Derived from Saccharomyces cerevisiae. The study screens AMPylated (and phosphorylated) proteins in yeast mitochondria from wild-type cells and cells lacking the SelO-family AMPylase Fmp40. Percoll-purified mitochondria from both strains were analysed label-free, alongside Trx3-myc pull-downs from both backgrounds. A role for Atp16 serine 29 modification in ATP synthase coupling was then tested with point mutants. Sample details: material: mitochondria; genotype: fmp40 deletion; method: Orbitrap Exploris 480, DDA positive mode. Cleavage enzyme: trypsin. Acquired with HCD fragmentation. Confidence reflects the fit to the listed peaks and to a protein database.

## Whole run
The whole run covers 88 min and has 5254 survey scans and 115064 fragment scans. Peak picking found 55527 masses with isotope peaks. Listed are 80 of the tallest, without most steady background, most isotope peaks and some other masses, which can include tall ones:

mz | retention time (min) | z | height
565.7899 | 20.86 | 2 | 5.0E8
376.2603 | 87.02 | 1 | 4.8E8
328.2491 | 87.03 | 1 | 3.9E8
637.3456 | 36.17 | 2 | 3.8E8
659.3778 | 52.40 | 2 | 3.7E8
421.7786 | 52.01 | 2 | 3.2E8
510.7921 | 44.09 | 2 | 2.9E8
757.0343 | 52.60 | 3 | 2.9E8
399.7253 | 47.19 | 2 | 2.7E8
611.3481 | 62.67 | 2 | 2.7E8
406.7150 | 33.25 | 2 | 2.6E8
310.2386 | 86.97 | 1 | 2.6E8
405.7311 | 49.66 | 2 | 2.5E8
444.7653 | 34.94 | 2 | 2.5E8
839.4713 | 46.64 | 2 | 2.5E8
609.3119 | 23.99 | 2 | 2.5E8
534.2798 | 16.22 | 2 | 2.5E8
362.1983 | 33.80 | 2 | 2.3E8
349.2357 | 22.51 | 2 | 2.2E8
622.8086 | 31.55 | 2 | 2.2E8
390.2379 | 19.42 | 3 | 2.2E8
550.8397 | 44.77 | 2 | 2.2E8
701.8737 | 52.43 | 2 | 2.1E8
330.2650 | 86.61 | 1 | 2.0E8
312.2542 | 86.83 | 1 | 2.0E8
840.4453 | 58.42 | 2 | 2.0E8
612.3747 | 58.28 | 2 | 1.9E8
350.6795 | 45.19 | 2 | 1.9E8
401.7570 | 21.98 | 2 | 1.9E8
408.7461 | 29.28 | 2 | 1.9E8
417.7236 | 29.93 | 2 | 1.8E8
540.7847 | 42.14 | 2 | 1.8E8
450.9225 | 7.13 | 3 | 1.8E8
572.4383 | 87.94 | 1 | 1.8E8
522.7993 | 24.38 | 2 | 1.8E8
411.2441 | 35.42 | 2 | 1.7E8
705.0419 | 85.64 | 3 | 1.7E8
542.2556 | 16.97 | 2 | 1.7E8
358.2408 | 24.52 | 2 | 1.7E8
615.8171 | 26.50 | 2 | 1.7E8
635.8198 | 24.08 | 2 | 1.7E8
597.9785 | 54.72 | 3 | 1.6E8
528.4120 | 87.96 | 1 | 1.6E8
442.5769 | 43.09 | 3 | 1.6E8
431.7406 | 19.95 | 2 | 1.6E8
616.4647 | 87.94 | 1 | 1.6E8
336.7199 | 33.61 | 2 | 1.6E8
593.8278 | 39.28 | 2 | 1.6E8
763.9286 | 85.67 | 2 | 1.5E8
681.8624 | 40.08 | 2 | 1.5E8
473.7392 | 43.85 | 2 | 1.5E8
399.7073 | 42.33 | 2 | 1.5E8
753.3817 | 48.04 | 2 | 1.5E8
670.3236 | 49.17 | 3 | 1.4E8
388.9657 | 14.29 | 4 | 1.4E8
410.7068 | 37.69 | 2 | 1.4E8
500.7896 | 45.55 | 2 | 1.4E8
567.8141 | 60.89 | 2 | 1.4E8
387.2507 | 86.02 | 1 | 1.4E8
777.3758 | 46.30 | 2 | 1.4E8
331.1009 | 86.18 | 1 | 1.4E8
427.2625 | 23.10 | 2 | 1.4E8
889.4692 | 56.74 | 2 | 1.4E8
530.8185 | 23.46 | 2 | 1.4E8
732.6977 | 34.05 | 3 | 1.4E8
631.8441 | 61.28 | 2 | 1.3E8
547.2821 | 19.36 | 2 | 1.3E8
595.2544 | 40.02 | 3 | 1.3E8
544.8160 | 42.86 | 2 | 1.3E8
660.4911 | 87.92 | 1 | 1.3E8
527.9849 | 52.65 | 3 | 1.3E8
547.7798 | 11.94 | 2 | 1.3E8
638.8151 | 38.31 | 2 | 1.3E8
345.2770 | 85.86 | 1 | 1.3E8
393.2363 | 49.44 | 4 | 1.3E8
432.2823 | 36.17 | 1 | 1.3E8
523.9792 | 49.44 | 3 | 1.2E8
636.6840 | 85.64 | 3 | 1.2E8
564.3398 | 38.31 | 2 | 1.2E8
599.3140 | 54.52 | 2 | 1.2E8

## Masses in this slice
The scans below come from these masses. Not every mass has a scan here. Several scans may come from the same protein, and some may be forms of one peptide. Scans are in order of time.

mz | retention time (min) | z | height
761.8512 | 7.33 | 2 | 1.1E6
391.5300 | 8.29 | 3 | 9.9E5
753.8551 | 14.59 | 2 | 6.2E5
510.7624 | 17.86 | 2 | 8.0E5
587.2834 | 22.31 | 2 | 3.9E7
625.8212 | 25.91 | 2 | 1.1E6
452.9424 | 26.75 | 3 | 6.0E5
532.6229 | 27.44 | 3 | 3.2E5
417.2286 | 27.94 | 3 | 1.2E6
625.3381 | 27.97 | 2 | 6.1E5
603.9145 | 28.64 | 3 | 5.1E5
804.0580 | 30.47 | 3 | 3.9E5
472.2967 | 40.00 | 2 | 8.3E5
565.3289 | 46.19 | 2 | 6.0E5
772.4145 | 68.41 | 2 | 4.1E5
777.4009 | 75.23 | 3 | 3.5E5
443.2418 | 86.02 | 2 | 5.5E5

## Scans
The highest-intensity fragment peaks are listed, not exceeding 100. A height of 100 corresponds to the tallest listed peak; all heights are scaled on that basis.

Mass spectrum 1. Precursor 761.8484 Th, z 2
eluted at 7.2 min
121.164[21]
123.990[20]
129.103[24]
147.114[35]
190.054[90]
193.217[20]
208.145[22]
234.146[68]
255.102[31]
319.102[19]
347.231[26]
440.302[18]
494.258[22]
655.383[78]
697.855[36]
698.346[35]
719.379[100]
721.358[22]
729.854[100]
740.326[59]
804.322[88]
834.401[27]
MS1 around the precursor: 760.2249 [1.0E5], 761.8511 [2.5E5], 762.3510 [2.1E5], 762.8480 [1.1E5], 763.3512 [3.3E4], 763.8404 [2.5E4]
Best match: (ac)-M(ox)EQNKDPQM(ox)ISK
Estimated confidence: firm, 99%
Competing matches: none
Protein: COX assembly mitochondrial protein (CMC1, P36064)
Annotated peaks: {"y6": 719.379, "precursor-CH4SO++": 729.854, "b1": 190.054, "b6": 804.322, "y6-CH4SO": 655.383, "y2": 234.146, "b6-CH4SO": 740.326, "y1": 147.114, "y7": 834.401, "y3": 347.231, "y1-H2O": 129.103, "b2": 319.102}

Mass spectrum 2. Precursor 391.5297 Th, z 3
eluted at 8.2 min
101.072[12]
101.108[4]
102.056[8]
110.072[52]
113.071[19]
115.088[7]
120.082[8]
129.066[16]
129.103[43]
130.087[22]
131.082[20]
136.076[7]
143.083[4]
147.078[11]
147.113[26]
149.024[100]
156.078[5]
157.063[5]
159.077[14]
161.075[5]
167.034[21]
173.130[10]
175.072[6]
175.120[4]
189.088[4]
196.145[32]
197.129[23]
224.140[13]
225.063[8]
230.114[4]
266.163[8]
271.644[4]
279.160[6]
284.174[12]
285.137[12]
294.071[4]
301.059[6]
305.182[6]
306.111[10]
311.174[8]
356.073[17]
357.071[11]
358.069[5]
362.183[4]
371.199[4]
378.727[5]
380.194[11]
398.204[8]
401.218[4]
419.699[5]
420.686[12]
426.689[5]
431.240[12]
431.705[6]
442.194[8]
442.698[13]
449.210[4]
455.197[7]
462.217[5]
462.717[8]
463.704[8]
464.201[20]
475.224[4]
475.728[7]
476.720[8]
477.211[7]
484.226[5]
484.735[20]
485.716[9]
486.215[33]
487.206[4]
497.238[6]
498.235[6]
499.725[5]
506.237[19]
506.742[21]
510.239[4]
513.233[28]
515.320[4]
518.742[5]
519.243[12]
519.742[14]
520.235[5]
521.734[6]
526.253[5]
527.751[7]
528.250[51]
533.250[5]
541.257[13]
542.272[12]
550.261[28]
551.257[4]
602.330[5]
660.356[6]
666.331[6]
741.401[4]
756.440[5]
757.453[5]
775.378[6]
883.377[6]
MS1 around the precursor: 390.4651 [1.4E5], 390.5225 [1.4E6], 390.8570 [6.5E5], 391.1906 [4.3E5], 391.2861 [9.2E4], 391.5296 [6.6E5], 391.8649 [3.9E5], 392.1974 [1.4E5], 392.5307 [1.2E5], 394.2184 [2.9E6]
Best match: QIS(-h2o)SDTQFHK
Estimated confidence: tentative, 60%
Competing matches: QISS(-h2o)DTQFHK [speculative, 25%]; other [speculative, 15%]
Protein: Acyl carrier protein, mitochondrial (ACP1, P32463), if the peptide is right
Annotated peaks (top candidate): {"imm(H)": 110.072, "y1-H2O": 129.103, "b5": 513.233, "y1": 147.113, "y1-NH3": 130.087, "b2-H2O": 224.140, "y2": 284.174, "y4-NH3": 542.272, "y3": 431.240, "a1": 101.072, "b4-H2O": 380.194, "y2-H2O": 266.163, "imm(F)": 120.082, "b3": 311.174, "b4": 398.204, "y7++": 431.705, "y6": 775.378, "y5": 660.356, "y4-NH3++": 271.644, "imm(K)": 101.108}

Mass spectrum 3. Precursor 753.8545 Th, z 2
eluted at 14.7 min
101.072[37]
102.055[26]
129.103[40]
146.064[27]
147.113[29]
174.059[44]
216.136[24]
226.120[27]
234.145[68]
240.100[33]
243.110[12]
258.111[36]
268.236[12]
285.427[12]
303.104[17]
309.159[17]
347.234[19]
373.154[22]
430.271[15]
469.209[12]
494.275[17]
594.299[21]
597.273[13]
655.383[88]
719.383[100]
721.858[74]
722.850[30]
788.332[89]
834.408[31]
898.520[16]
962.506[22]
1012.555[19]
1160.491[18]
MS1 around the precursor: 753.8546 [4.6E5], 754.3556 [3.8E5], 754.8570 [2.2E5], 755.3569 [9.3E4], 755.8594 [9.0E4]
Compared with scan 1, this peptide measures about 15.99 Da lighter. Recurring here: scan 1's y1, y2, y3, y6 and y7. Moved by the same mass: scan 1's b6 to 788.332.
Best match: (ac)-MEQNKDPQM(ox)ISK
Estimated confidence: firm, 99%
Competing matches: none
Protein: COX assembly mitochondrial protein (CMC1, P36064)
Annotated peaks: {"y6": 719.383, "b6": 788.332, "y6-CH4SO": 655.383, "precursor-CH4SO++": 721.858, "y2": 234.145, "b1": 174.059, "y1-H2O": 129.103, "imm(Q)": 101.072, "int(EQ)": 258.111, "int(EQ-H2O)": 240.100, "y7": 834.408, "y1": 147.113, "int(PQ)": 226.120, "a1": 146.064, "imm(E)": 102.055, "y2-H2O": 216.136, "y8": 962.506, "y10-NH3++": 594.299, "y3": 347.234, "y9-CH4SO": 1012.555, "b9": 1160.491, "y4": 494.275, "b2": 303.104, "y4-CH4SO": 430.271, "int(QN)": 243.110}

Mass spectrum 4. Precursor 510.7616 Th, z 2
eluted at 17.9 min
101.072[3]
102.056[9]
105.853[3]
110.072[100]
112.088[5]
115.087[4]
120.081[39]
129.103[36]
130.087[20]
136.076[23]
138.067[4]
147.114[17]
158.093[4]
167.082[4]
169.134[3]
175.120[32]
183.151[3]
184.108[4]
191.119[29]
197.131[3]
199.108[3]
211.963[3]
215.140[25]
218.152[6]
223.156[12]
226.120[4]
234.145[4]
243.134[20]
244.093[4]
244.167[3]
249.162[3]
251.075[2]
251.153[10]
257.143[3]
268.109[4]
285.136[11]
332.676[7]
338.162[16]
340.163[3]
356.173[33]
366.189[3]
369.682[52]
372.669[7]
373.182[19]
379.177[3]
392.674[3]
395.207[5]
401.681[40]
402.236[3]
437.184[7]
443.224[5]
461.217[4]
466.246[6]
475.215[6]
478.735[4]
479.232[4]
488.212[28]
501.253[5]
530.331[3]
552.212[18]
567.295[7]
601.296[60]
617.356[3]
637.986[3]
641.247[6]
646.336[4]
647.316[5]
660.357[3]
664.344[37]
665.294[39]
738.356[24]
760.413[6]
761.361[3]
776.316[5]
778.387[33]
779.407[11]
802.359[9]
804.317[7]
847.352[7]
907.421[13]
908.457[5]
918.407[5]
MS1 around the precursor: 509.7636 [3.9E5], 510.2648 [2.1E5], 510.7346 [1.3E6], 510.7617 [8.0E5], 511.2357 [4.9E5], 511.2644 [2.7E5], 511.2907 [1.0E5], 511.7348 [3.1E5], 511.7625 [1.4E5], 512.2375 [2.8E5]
Best match: IENPTAGYR
Estimated confidence: firm, 99%
Competing matches: none
Protein: Mitochondrial DnaJ homolog 2 (MDJ2, P42834)
Annotated peaks: {"y6": 664.344, "y7": 778.387, "y1": 175.120, "a2": 215.140, "imm(Y)": 136.076, "b2": 243.134, "y8": 907.421, "imm(E)": 102.056, "y6++": 332.676, "y5": 567.295, "y4": 466.246, "imm(R-NH3)": 112.088, "y3": 395.207, "y6-NH3": 647.316, "y1-NH3": 158.093, "y6-H2O": 646.336, "y7-NH3": 761.361}

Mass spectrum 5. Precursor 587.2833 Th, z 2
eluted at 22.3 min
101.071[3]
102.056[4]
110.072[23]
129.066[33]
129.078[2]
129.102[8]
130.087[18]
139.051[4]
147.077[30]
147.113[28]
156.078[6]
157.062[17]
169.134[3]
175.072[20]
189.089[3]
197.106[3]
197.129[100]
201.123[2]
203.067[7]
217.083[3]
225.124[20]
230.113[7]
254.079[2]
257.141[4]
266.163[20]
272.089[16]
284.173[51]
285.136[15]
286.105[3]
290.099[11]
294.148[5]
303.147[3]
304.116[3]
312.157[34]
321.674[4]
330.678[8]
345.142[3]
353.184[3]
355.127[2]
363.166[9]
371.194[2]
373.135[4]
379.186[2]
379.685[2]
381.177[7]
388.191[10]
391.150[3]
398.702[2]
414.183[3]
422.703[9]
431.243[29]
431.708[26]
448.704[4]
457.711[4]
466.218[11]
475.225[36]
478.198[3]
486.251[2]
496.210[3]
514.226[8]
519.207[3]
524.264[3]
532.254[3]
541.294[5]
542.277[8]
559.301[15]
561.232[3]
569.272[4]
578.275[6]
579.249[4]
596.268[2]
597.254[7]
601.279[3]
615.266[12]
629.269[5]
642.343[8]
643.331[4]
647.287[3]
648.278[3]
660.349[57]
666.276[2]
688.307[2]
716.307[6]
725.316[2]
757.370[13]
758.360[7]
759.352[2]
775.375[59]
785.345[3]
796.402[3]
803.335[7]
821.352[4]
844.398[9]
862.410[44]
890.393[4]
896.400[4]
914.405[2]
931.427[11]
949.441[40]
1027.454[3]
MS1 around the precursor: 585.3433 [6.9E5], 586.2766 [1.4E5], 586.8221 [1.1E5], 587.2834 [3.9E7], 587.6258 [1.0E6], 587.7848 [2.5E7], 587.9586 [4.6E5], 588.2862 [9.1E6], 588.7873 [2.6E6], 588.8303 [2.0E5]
Best match: (pyro)-QISSDTQFHK
Estimated confidence: firm, 99%
Competing matches: none
Protein: Acyl carrier protein, mitochondrial (ACP1, P32463)
Annotated peaks: {"a2": 197.129, "y6": 775.375, "y5": 660.349, "y2": 284.173, "y7": 862.410, "y8": 949.441, "y8++": 475.225, "b3": 312.157, "int(SS-CO)": 147.077, "y3": 431.243, "y1": 147.113, "y7++": 431.708, "imm(H)": 110.072, "int(SS)": 175.072, "y2-H2O": 266.163, "b2": 225.124, "y1-NH3": 130.087, "int(SS-H2O)": 157.062, "int(SSD-H2O)": 272.089, "y4": 559.301, "int(FH)": 285.136, "y6-H2O": 757.370, "b6": 615.266, "y8-H2O++": 466.218, "int(SSD)": 290.099, "y8-H2O": 931.427, "y6++": 388.191, "y7-H2O++": 422.703, "y7-H2O": 844.398, "y5++": 330.678, "y4-NH3": 542.277, "y1-H2O": 129.102, "b9++": 514.226, "y5-H2O": 642.343, "int(TQ)": 230.113, "b6-H2O": 597.254, "int(SD)": 203.067, "b4-H2O": 381.177, "precursor-H2O++": 578.275, "b3-H2O": 294.148, "y4-H2O": 541.294, "b8": 890.393, "int(FH-CO)": 257.141, "y5-H2O++": 321.674, "b5-H2O": 496.210, "int(SDT)": 304.116, "imm(Q)": 101.071, "int(DTQ)": 345.142, "b9": 1027.454, "int(DT)": 217.083, "int(SSDT)": 391.150, "int(SDT-H2O)": 286.105, "int(DT-CO)": 189.089, "b7-H2O": 725.316, "y6-H2O++": 379.186, "int(IS)": 201.123}

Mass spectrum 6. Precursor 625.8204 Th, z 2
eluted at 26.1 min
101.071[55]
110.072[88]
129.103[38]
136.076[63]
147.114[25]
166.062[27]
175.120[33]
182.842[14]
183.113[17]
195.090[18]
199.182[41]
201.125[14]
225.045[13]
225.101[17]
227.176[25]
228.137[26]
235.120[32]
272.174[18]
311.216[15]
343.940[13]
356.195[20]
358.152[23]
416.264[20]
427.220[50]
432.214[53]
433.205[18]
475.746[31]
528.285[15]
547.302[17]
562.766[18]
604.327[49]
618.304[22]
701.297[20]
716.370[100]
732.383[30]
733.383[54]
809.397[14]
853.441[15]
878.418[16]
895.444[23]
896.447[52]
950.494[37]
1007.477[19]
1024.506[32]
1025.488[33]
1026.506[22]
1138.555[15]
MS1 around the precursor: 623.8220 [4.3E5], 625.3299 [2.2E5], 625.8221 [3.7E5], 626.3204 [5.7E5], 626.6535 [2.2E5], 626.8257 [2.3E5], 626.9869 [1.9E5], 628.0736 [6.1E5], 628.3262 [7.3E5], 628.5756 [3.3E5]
Best match: LNQYQGGFAPR
Estimated confidence: firm, 99%
Competing matches: none
Protein: Mitochondrial DnaJ homolog 2 (MDJ2, P42834)
Annotated peaks: {"imm(Y)": 136.076, "imm(Q)": 101.071, "y6": 604.327, "y1": 175.120, "y7": 732.383, "b2": 228.137, "y8": 895.444, "b3": 356.195, "y2": 272.174, "y5": 547.302, "y8-NH3": 878.418}

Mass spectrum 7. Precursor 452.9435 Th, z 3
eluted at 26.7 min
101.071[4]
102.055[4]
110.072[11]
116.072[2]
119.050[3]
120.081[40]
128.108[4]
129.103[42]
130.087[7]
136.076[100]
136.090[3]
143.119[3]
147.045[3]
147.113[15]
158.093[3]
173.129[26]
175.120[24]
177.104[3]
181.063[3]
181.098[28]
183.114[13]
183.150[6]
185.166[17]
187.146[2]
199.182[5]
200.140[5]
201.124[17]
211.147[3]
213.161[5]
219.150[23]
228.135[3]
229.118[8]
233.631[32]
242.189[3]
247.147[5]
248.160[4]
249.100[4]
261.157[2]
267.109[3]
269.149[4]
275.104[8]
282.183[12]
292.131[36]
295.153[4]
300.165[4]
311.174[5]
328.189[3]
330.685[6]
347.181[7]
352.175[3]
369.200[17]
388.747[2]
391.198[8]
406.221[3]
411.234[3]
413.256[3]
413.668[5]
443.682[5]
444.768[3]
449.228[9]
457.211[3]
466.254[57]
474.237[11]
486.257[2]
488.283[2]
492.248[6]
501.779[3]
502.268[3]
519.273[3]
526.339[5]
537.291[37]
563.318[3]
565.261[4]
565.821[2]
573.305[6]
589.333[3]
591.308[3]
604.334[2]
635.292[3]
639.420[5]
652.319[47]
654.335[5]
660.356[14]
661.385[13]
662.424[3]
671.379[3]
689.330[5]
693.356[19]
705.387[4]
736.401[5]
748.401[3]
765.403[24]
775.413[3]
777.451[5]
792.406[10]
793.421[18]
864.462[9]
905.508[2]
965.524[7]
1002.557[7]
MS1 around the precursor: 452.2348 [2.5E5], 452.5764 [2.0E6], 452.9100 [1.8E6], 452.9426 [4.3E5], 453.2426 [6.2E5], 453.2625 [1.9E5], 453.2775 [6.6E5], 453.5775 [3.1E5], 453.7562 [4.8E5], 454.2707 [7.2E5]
Best match: ILKPISTENLTK
Estimated confidence: good, 90%
Competing matches: none
Protein: 1-acyl-sn-glycerol-3-phosphate acyltransferase (SLC1, P33333)
Annotated peaks: {"y1-H2O": 129.103, "y1": 147.113, "y7": 792.406, "y1-NH3": 130.087, "y9": 1002.557, "a2": 199.182, "y6": 705.387, "imm(E)": 102.055, "y2": 248.160, "y9++": 501.779, "y2-NH3++": 116.072, "y8": 905.508, "y10++": 565.821, "y5": 604.334}

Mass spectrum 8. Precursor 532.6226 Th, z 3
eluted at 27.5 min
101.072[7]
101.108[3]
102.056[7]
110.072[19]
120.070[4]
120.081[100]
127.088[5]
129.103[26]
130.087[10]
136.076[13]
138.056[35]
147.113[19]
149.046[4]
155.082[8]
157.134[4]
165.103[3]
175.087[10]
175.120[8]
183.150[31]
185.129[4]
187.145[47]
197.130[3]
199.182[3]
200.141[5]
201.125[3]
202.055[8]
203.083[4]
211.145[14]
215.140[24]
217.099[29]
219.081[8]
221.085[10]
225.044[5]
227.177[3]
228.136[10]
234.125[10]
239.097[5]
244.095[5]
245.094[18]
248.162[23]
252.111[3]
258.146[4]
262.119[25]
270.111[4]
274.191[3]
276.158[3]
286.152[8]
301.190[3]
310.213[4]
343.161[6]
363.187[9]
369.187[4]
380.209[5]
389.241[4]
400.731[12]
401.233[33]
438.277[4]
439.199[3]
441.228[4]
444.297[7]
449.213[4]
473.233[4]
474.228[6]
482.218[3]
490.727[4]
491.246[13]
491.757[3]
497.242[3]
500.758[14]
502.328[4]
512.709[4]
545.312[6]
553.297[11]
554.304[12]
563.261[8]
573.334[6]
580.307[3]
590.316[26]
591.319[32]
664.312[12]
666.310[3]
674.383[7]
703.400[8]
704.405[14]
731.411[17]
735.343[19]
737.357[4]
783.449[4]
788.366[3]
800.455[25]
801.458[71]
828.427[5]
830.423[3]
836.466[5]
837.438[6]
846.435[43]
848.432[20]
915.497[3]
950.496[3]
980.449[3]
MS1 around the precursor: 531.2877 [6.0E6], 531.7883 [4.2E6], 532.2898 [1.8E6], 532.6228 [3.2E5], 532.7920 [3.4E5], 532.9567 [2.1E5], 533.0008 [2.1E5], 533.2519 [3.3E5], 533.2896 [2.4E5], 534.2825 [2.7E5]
Best match: KGGHIDEENILLEK with an M+1 precursor
Estimated confidence: good, 85%
Competing matches: other [speculative, 15%]
Protein: tRNA-splicing endonuclease subunit SEN2 (SEN2, P16658)
Annotated peaks: {"b6-H2O isotope": 591.319, "b6-H2O": 590.316, "y1-H2O": 129.103, "y1": 147.113, "imm(H)": 110.072, "y1-NH3": 130.087, "imm(E)": 102.056, "b4": 380.209, "y4": 502.328, "b7++": 369.187, "b9++": 490.727, "y3": 389.241, "b7": 737.357, "y2-H2O": 258.146, "b9": 980.449, "y2": 276.158, "a1": 101.108, "b9-NH3++": 482.218}

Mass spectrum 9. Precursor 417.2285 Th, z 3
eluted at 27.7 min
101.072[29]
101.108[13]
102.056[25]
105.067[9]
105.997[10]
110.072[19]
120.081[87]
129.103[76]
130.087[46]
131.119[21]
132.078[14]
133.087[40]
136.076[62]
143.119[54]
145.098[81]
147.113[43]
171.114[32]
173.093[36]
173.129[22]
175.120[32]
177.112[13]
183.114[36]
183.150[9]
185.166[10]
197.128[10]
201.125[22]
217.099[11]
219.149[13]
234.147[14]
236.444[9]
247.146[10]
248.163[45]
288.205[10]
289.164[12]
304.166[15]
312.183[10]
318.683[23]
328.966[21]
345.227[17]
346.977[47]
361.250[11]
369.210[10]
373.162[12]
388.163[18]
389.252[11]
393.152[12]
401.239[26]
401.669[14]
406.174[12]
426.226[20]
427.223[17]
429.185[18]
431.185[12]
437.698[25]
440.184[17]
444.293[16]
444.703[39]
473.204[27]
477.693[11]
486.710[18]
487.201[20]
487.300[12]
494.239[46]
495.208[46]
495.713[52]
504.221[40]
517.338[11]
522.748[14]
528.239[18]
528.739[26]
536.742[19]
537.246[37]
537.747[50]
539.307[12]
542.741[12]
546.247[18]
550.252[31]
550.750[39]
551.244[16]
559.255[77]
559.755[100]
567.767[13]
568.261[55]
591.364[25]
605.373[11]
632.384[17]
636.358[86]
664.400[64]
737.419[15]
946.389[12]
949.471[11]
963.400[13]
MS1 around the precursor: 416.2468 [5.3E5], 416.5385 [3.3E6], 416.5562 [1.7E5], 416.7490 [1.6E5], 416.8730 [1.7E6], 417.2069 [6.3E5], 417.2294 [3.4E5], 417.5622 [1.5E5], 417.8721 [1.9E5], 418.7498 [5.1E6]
Best match: LGLNDTPLHNR
Estimated confidence: good, 90%
Competing matches: none
Protein: tRNA-splicing endonuclease subunit SEN2 (SEN2, P16658)
Annotated peaks: {"y5": 636.358, "a2": 143.119, "b2": 171.114, "y1": 175.120, "y5++": 318.683, "y3": 426.226, "imm(H)": 110.072, "y6": 737.419, "y2": 289.164, "y4": 539.307, "y8-NH3": 949.471, "y6++": 369.210}

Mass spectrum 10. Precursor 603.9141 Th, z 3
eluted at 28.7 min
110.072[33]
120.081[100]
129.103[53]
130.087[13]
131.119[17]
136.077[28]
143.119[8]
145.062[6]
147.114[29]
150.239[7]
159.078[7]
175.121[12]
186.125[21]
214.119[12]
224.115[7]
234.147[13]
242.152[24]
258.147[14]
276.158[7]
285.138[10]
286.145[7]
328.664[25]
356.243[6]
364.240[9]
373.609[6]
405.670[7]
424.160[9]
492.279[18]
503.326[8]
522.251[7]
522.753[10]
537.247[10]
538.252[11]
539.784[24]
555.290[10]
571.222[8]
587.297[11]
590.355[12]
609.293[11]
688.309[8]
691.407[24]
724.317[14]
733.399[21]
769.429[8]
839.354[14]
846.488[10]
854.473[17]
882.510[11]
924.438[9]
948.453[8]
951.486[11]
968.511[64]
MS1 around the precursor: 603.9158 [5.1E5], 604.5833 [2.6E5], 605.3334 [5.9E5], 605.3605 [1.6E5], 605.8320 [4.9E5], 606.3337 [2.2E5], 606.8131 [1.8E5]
Best match: FGDHNLGDDDDADFEK
Estimated confidence: good, 90%
Competing matches: none
Protein: Uncharacterized protein YKL187C (YKL187C, P34231)
Annotated peaks: {"imm(F)": 120.081, "y1-H2O": 129.103, "imm(H)": 110.072, "y1": 147.114, "y6": 724.317, "y2-H2O": 258.147, "y7": 839.354, "y1-NH3": 130.087, "y4": 538.252, "y5": 609.293, "int(GDHN)": 424.160, "b5": 571.222, "y2": 276.158, "int(LGD)": 286.145}

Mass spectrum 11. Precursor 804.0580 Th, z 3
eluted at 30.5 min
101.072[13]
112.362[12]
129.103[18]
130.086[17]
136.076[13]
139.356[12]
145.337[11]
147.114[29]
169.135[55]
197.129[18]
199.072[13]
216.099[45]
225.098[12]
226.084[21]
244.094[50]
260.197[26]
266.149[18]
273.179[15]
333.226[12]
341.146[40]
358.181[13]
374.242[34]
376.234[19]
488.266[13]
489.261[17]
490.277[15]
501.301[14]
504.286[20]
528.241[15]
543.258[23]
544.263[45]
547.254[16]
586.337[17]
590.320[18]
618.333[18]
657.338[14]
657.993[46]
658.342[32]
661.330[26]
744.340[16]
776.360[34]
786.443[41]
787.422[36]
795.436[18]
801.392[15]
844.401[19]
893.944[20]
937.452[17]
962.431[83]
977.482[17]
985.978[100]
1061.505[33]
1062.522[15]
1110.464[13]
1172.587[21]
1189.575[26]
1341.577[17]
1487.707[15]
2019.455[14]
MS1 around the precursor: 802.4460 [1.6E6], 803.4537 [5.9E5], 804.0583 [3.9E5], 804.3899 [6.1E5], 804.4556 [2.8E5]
Best match: NEPVPSVSISNDVNTHNEGSSVK
Estimated confidence: good, 90%
Competing matches: none
Protein: 1-acyl-sn-glycerol-3-phosphate acyltransferase (SLC1, P33333)
Annotated peaks: {"y19++": 985.978, "b2": 244.094, "a2": 216.099, "b3": 341.146, "y1": 147.114, "b2-H2O": 226.084, "y17++": 893.944, "y16++": 844.401, "y1-H2O": 129.103, "y1-NH3": 130.086, "y18++": 937.452, "y14++": 744.340, "y10-NH3++": 528.241}

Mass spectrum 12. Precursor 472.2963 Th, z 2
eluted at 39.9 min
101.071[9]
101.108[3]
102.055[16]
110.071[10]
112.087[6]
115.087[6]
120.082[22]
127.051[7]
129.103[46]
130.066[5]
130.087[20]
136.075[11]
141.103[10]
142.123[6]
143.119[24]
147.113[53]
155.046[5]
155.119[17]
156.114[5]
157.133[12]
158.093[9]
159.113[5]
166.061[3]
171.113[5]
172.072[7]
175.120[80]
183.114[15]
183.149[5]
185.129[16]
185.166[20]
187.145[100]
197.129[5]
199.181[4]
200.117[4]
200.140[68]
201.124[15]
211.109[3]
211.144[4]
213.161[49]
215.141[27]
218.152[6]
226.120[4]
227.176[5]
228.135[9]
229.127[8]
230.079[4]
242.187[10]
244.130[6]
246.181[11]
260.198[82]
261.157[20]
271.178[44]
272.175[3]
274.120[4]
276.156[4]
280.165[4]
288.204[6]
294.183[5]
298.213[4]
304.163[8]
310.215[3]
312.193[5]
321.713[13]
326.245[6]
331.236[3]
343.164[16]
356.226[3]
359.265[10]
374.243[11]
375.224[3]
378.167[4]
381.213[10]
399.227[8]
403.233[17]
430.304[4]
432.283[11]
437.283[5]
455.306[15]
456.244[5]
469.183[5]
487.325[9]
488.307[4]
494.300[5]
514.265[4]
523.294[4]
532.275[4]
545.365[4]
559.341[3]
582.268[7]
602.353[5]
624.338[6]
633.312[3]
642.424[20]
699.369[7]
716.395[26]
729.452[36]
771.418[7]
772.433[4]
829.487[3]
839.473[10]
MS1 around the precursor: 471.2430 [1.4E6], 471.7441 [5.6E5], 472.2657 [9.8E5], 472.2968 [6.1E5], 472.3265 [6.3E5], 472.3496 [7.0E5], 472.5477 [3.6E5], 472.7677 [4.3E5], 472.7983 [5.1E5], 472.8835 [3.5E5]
Best match: TLSPLTIAK
Estimated confidence: firm, 99%
Competing matches: none
Protein: Mitochondrial DnaJ homolog 2 (MDJ2, P42834)
Annotated peaks: {"a2": 187.145, "y2-H2O": 200.140, "y1": 147.113, "y1-H2O": 129.103, "y7": 729.452, "b2": 215.141, "y6": 642.424, "y1-NH3": 130.087, "y2-NH3": 201.124, "y6++": 321.713, "y4": 432.283, "b4-H2O": 381.213, "b4": 399.227, "y2": 218.152, "int(PLT)": 312.193, "int(PLT-H2O)": 294.183, "b2-H2O": 197.129, "b5-H2O": 494.300, "y5": 545.365, "y7-H2O++": 356.226, "imm(K)": 101.108, "y3": 331.236}

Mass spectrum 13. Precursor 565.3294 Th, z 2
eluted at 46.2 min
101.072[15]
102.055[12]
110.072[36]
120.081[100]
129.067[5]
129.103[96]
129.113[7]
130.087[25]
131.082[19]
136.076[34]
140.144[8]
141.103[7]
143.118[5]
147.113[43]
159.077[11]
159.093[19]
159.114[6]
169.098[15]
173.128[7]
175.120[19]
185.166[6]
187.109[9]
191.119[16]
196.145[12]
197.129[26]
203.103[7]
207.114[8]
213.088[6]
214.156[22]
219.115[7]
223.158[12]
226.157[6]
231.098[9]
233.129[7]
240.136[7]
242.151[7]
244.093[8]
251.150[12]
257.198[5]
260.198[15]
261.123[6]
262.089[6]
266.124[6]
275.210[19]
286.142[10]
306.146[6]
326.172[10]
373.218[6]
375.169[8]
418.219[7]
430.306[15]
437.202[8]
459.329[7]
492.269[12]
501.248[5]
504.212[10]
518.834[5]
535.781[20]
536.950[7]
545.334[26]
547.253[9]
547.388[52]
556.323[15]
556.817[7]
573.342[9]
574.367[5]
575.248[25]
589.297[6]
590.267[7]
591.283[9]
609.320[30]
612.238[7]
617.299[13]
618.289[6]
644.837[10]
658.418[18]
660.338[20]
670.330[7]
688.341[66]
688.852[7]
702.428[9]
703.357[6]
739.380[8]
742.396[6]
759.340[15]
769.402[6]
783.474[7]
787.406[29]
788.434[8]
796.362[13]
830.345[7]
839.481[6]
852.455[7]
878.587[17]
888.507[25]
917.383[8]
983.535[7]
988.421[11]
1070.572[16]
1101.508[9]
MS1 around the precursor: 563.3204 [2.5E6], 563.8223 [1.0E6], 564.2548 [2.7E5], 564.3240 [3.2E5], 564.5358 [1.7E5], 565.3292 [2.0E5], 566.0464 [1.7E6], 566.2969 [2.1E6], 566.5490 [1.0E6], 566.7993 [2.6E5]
Best match: QLTEIN(deam)GLLK
Estimated confidence: firm, 99%
Competing matches: none
Protein: Uncharacterized protein YKL187C (YKL187C, P34231)
Annotated peaks: {"y1-H2O": 129.103, "y1": 147.113, "y5": 545.334, "y1-NH3": 130.087, "y8": 888.507, "a2": 214.156, "y6": 658.418, "y2": 260.198, "precursor-H2O++": 556.323, "y4": 430.306, "a1": 101.072, "imm(E)": 102.055, "b3-NH3": 326.172, "precursor-NH3++": 556.817, "b2": 242.151, "b8-H2O": 852.455}

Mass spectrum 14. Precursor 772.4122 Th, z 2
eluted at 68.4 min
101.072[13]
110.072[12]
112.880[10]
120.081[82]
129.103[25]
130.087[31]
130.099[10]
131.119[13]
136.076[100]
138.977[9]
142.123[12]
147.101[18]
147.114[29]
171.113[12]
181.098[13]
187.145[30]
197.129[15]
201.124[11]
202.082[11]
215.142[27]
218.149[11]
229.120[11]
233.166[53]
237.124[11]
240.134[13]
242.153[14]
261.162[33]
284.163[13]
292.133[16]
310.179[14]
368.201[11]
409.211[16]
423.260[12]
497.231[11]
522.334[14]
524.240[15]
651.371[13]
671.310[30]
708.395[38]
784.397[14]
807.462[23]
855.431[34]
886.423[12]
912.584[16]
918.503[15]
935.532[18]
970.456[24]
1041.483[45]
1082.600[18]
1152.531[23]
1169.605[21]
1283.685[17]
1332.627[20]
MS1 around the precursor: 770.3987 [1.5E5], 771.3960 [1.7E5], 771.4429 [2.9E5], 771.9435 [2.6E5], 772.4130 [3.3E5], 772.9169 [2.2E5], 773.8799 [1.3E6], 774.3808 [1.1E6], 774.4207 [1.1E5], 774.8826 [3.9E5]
Best match: LFNSFQVGEVLYK
Estimated confidence: firm, 99%
Competing matches: none
Protein: tRNA-splicing endonuclease subunit SEN2 (SEN2, P16658)
Annotated peaks: {"imm(Y)": 136.076, "imm(F)": 120.081, "a2": 233.166, "y6": 708.395, "b2": 261.162, "y1-NH3": 130.087, "y1": 147.114, "y1-H2O": 129.103, "y7": 807.462, "y10": 1169.605, "y8": 935.532, "y9": 1082.600, "y11": 1283.685, "y8-NH3": 918.503, "y4": 522.334, "y2": 310.179, "y5": 651.371, "imm(Q)": 101.072, "y3": 423.260, "int(EV-CO)": 201.124, "int(EV)": 229.120, "int(NS)": 202.082}

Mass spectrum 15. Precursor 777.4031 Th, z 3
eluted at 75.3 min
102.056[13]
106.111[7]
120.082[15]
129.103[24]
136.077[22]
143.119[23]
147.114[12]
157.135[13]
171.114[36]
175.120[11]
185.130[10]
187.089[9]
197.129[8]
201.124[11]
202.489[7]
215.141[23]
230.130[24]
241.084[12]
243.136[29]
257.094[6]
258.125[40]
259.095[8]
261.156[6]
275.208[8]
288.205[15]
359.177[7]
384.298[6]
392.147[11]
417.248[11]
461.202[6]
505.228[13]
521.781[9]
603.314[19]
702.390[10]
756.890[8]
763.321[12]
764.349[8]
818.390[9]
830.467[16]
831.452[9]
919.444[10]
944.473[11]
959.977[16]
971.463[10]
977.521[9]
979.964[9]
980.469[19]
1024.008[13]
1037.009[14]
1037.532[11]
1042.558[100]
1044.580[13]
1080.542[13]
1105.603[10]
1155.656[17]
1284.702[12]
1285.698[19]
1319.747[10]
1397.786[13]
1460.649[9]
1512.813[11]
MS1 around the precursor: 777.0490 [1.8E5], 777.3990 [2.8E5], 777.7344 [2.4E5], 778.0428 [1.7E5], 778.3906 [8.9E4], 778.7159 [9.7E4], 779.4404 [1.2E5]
Best match: VAIEEEFDIEIPDKVADELR
Estimated confidence: firm, 99%
Competing matches: none
Protein: Acyl carrier protein, mitochondrial (ACP1, P32463)
Annotated peaks: {"y9": 1042.558, "y4-NH3++": 258.125, "b2": 171.114, "int(IE)": 243.136, "a2": 143.119, "int(IE-CO)": 215.141, "y5": 603.314, "y11 isotope": 1285.698, "y10": 1155.656, "y7": 830.467, "imm(F)": 120.082, "y2": 288.205, "y12": 1397.786, "y17++": 1024.008, "int(EFDI)": 505.228, "int(AI-CO)": 157.135, "y18++": 1080.542, "imm(E)": 102.056, "int(EE-H2O)": 241.084, "y11": 1284.702, "y3": 417.248, "int(EFD)": 392.147, "y13": 1512.813, "y1": 175.120, "y6": 702.390, "int(AI)": 185.130, "b7": 818.390, "y9++": 521.781, "int(EE)": 259.095, "y13++": 756.890}

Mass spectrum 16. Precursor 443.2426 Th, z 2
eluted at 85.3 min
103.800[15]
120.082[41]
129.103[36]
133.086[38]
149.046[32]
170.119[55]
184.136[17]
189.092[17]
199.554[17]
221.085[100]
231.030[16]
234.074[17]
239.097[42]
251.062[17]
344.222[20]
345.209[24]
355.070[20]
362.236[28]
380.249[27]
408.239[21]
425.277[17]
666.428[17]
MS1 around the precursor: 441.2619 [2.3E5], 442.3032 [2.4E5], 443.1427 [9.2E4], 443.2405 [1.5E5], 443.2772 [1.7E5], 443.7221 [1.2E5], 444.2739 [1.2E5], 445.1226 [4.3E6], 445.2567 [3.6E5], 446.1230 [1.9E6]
Best match: no confident match

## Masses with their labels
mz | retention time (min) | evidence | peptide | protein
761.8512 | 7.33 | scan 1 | (ac)-M(ox)EQNKDPQM(ox)ISK | CMC1
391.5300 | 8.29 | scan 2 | QIS(-h2o)SDTQFHK (uncertain) | ACP1, if the peptide is right
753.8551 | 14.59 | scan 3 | (ac)-MEQNKDPQM(ox)ISK | CMC1
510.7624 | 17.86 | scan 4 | IENPTAGYR | MDJ2
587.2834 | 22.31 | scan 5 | (pyro)-QISSDTQFHK | ACP1
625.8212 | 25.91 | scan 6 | LNQYQGGFAPR | MDJ2
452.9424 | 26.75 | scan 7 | ILKPISTENLTK | SLC1
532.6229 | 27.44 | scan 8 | KGGHIDEENILLEK with an M+1 precursor | SEN2
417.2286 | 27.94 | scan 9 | LGLNDTPLHNR | SEN2
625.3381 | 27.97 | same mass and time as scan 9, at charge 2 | LGLNDTPLHNR | SEN2
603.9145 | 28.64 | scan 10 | FGDHNLGDDDDADFEK | YKL187C
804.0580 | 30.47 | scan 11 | NEPVPSVSISNDVNTHNEGSSVK | SLC1
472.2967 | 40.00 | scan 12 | TLSPLTIAK | MDJ2
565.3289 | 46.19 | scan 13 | QLTEIN(deam)GLLK | YKL187C
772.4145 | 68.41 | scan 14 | LFNSFQVGEVLYK | SEN2
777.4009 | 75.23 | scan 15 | VAIEEEFDIEIPDKVADELR | ACP1
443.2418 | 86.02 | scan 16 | unassigned | -

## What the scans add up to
- Scans 4, 6 and 12: 3 peptides of Mitochondrial DnaJ homolog 2 (MDJ2, P42834). These scans cover residues 30-38, 44-52 and 70-80 of its 146 residues.
- Scans 5 and 15: 2 peptides of Acyl carrier protein, mitochondrial (ACP1, P32463). These scans cover residues 67-76 and 90-109 of its 125 residues. Scan 2 may belong here too.
- Scans 7 and 11: 2 peptides of 1-acyl-sn-glycerol-3-phosphate acyltransferase (SLC1, P33333). These scans cover residues 213-224 and 278-300 of its 303 residues.
- Scans 8, 9 and 14: 3 peptides of tRNA-splicing endonuclease subunit SEN2 (SEN2, P16658). These scans cover residues 101-111, 155-168 and 356-368 of its 377 residues.
- Scans 10 and 13: 2 peptides of Uncharacterized protein YKL187C (YKL187C, P34231). These scans cover residues 141-150 and 682-697 of its 750 residues.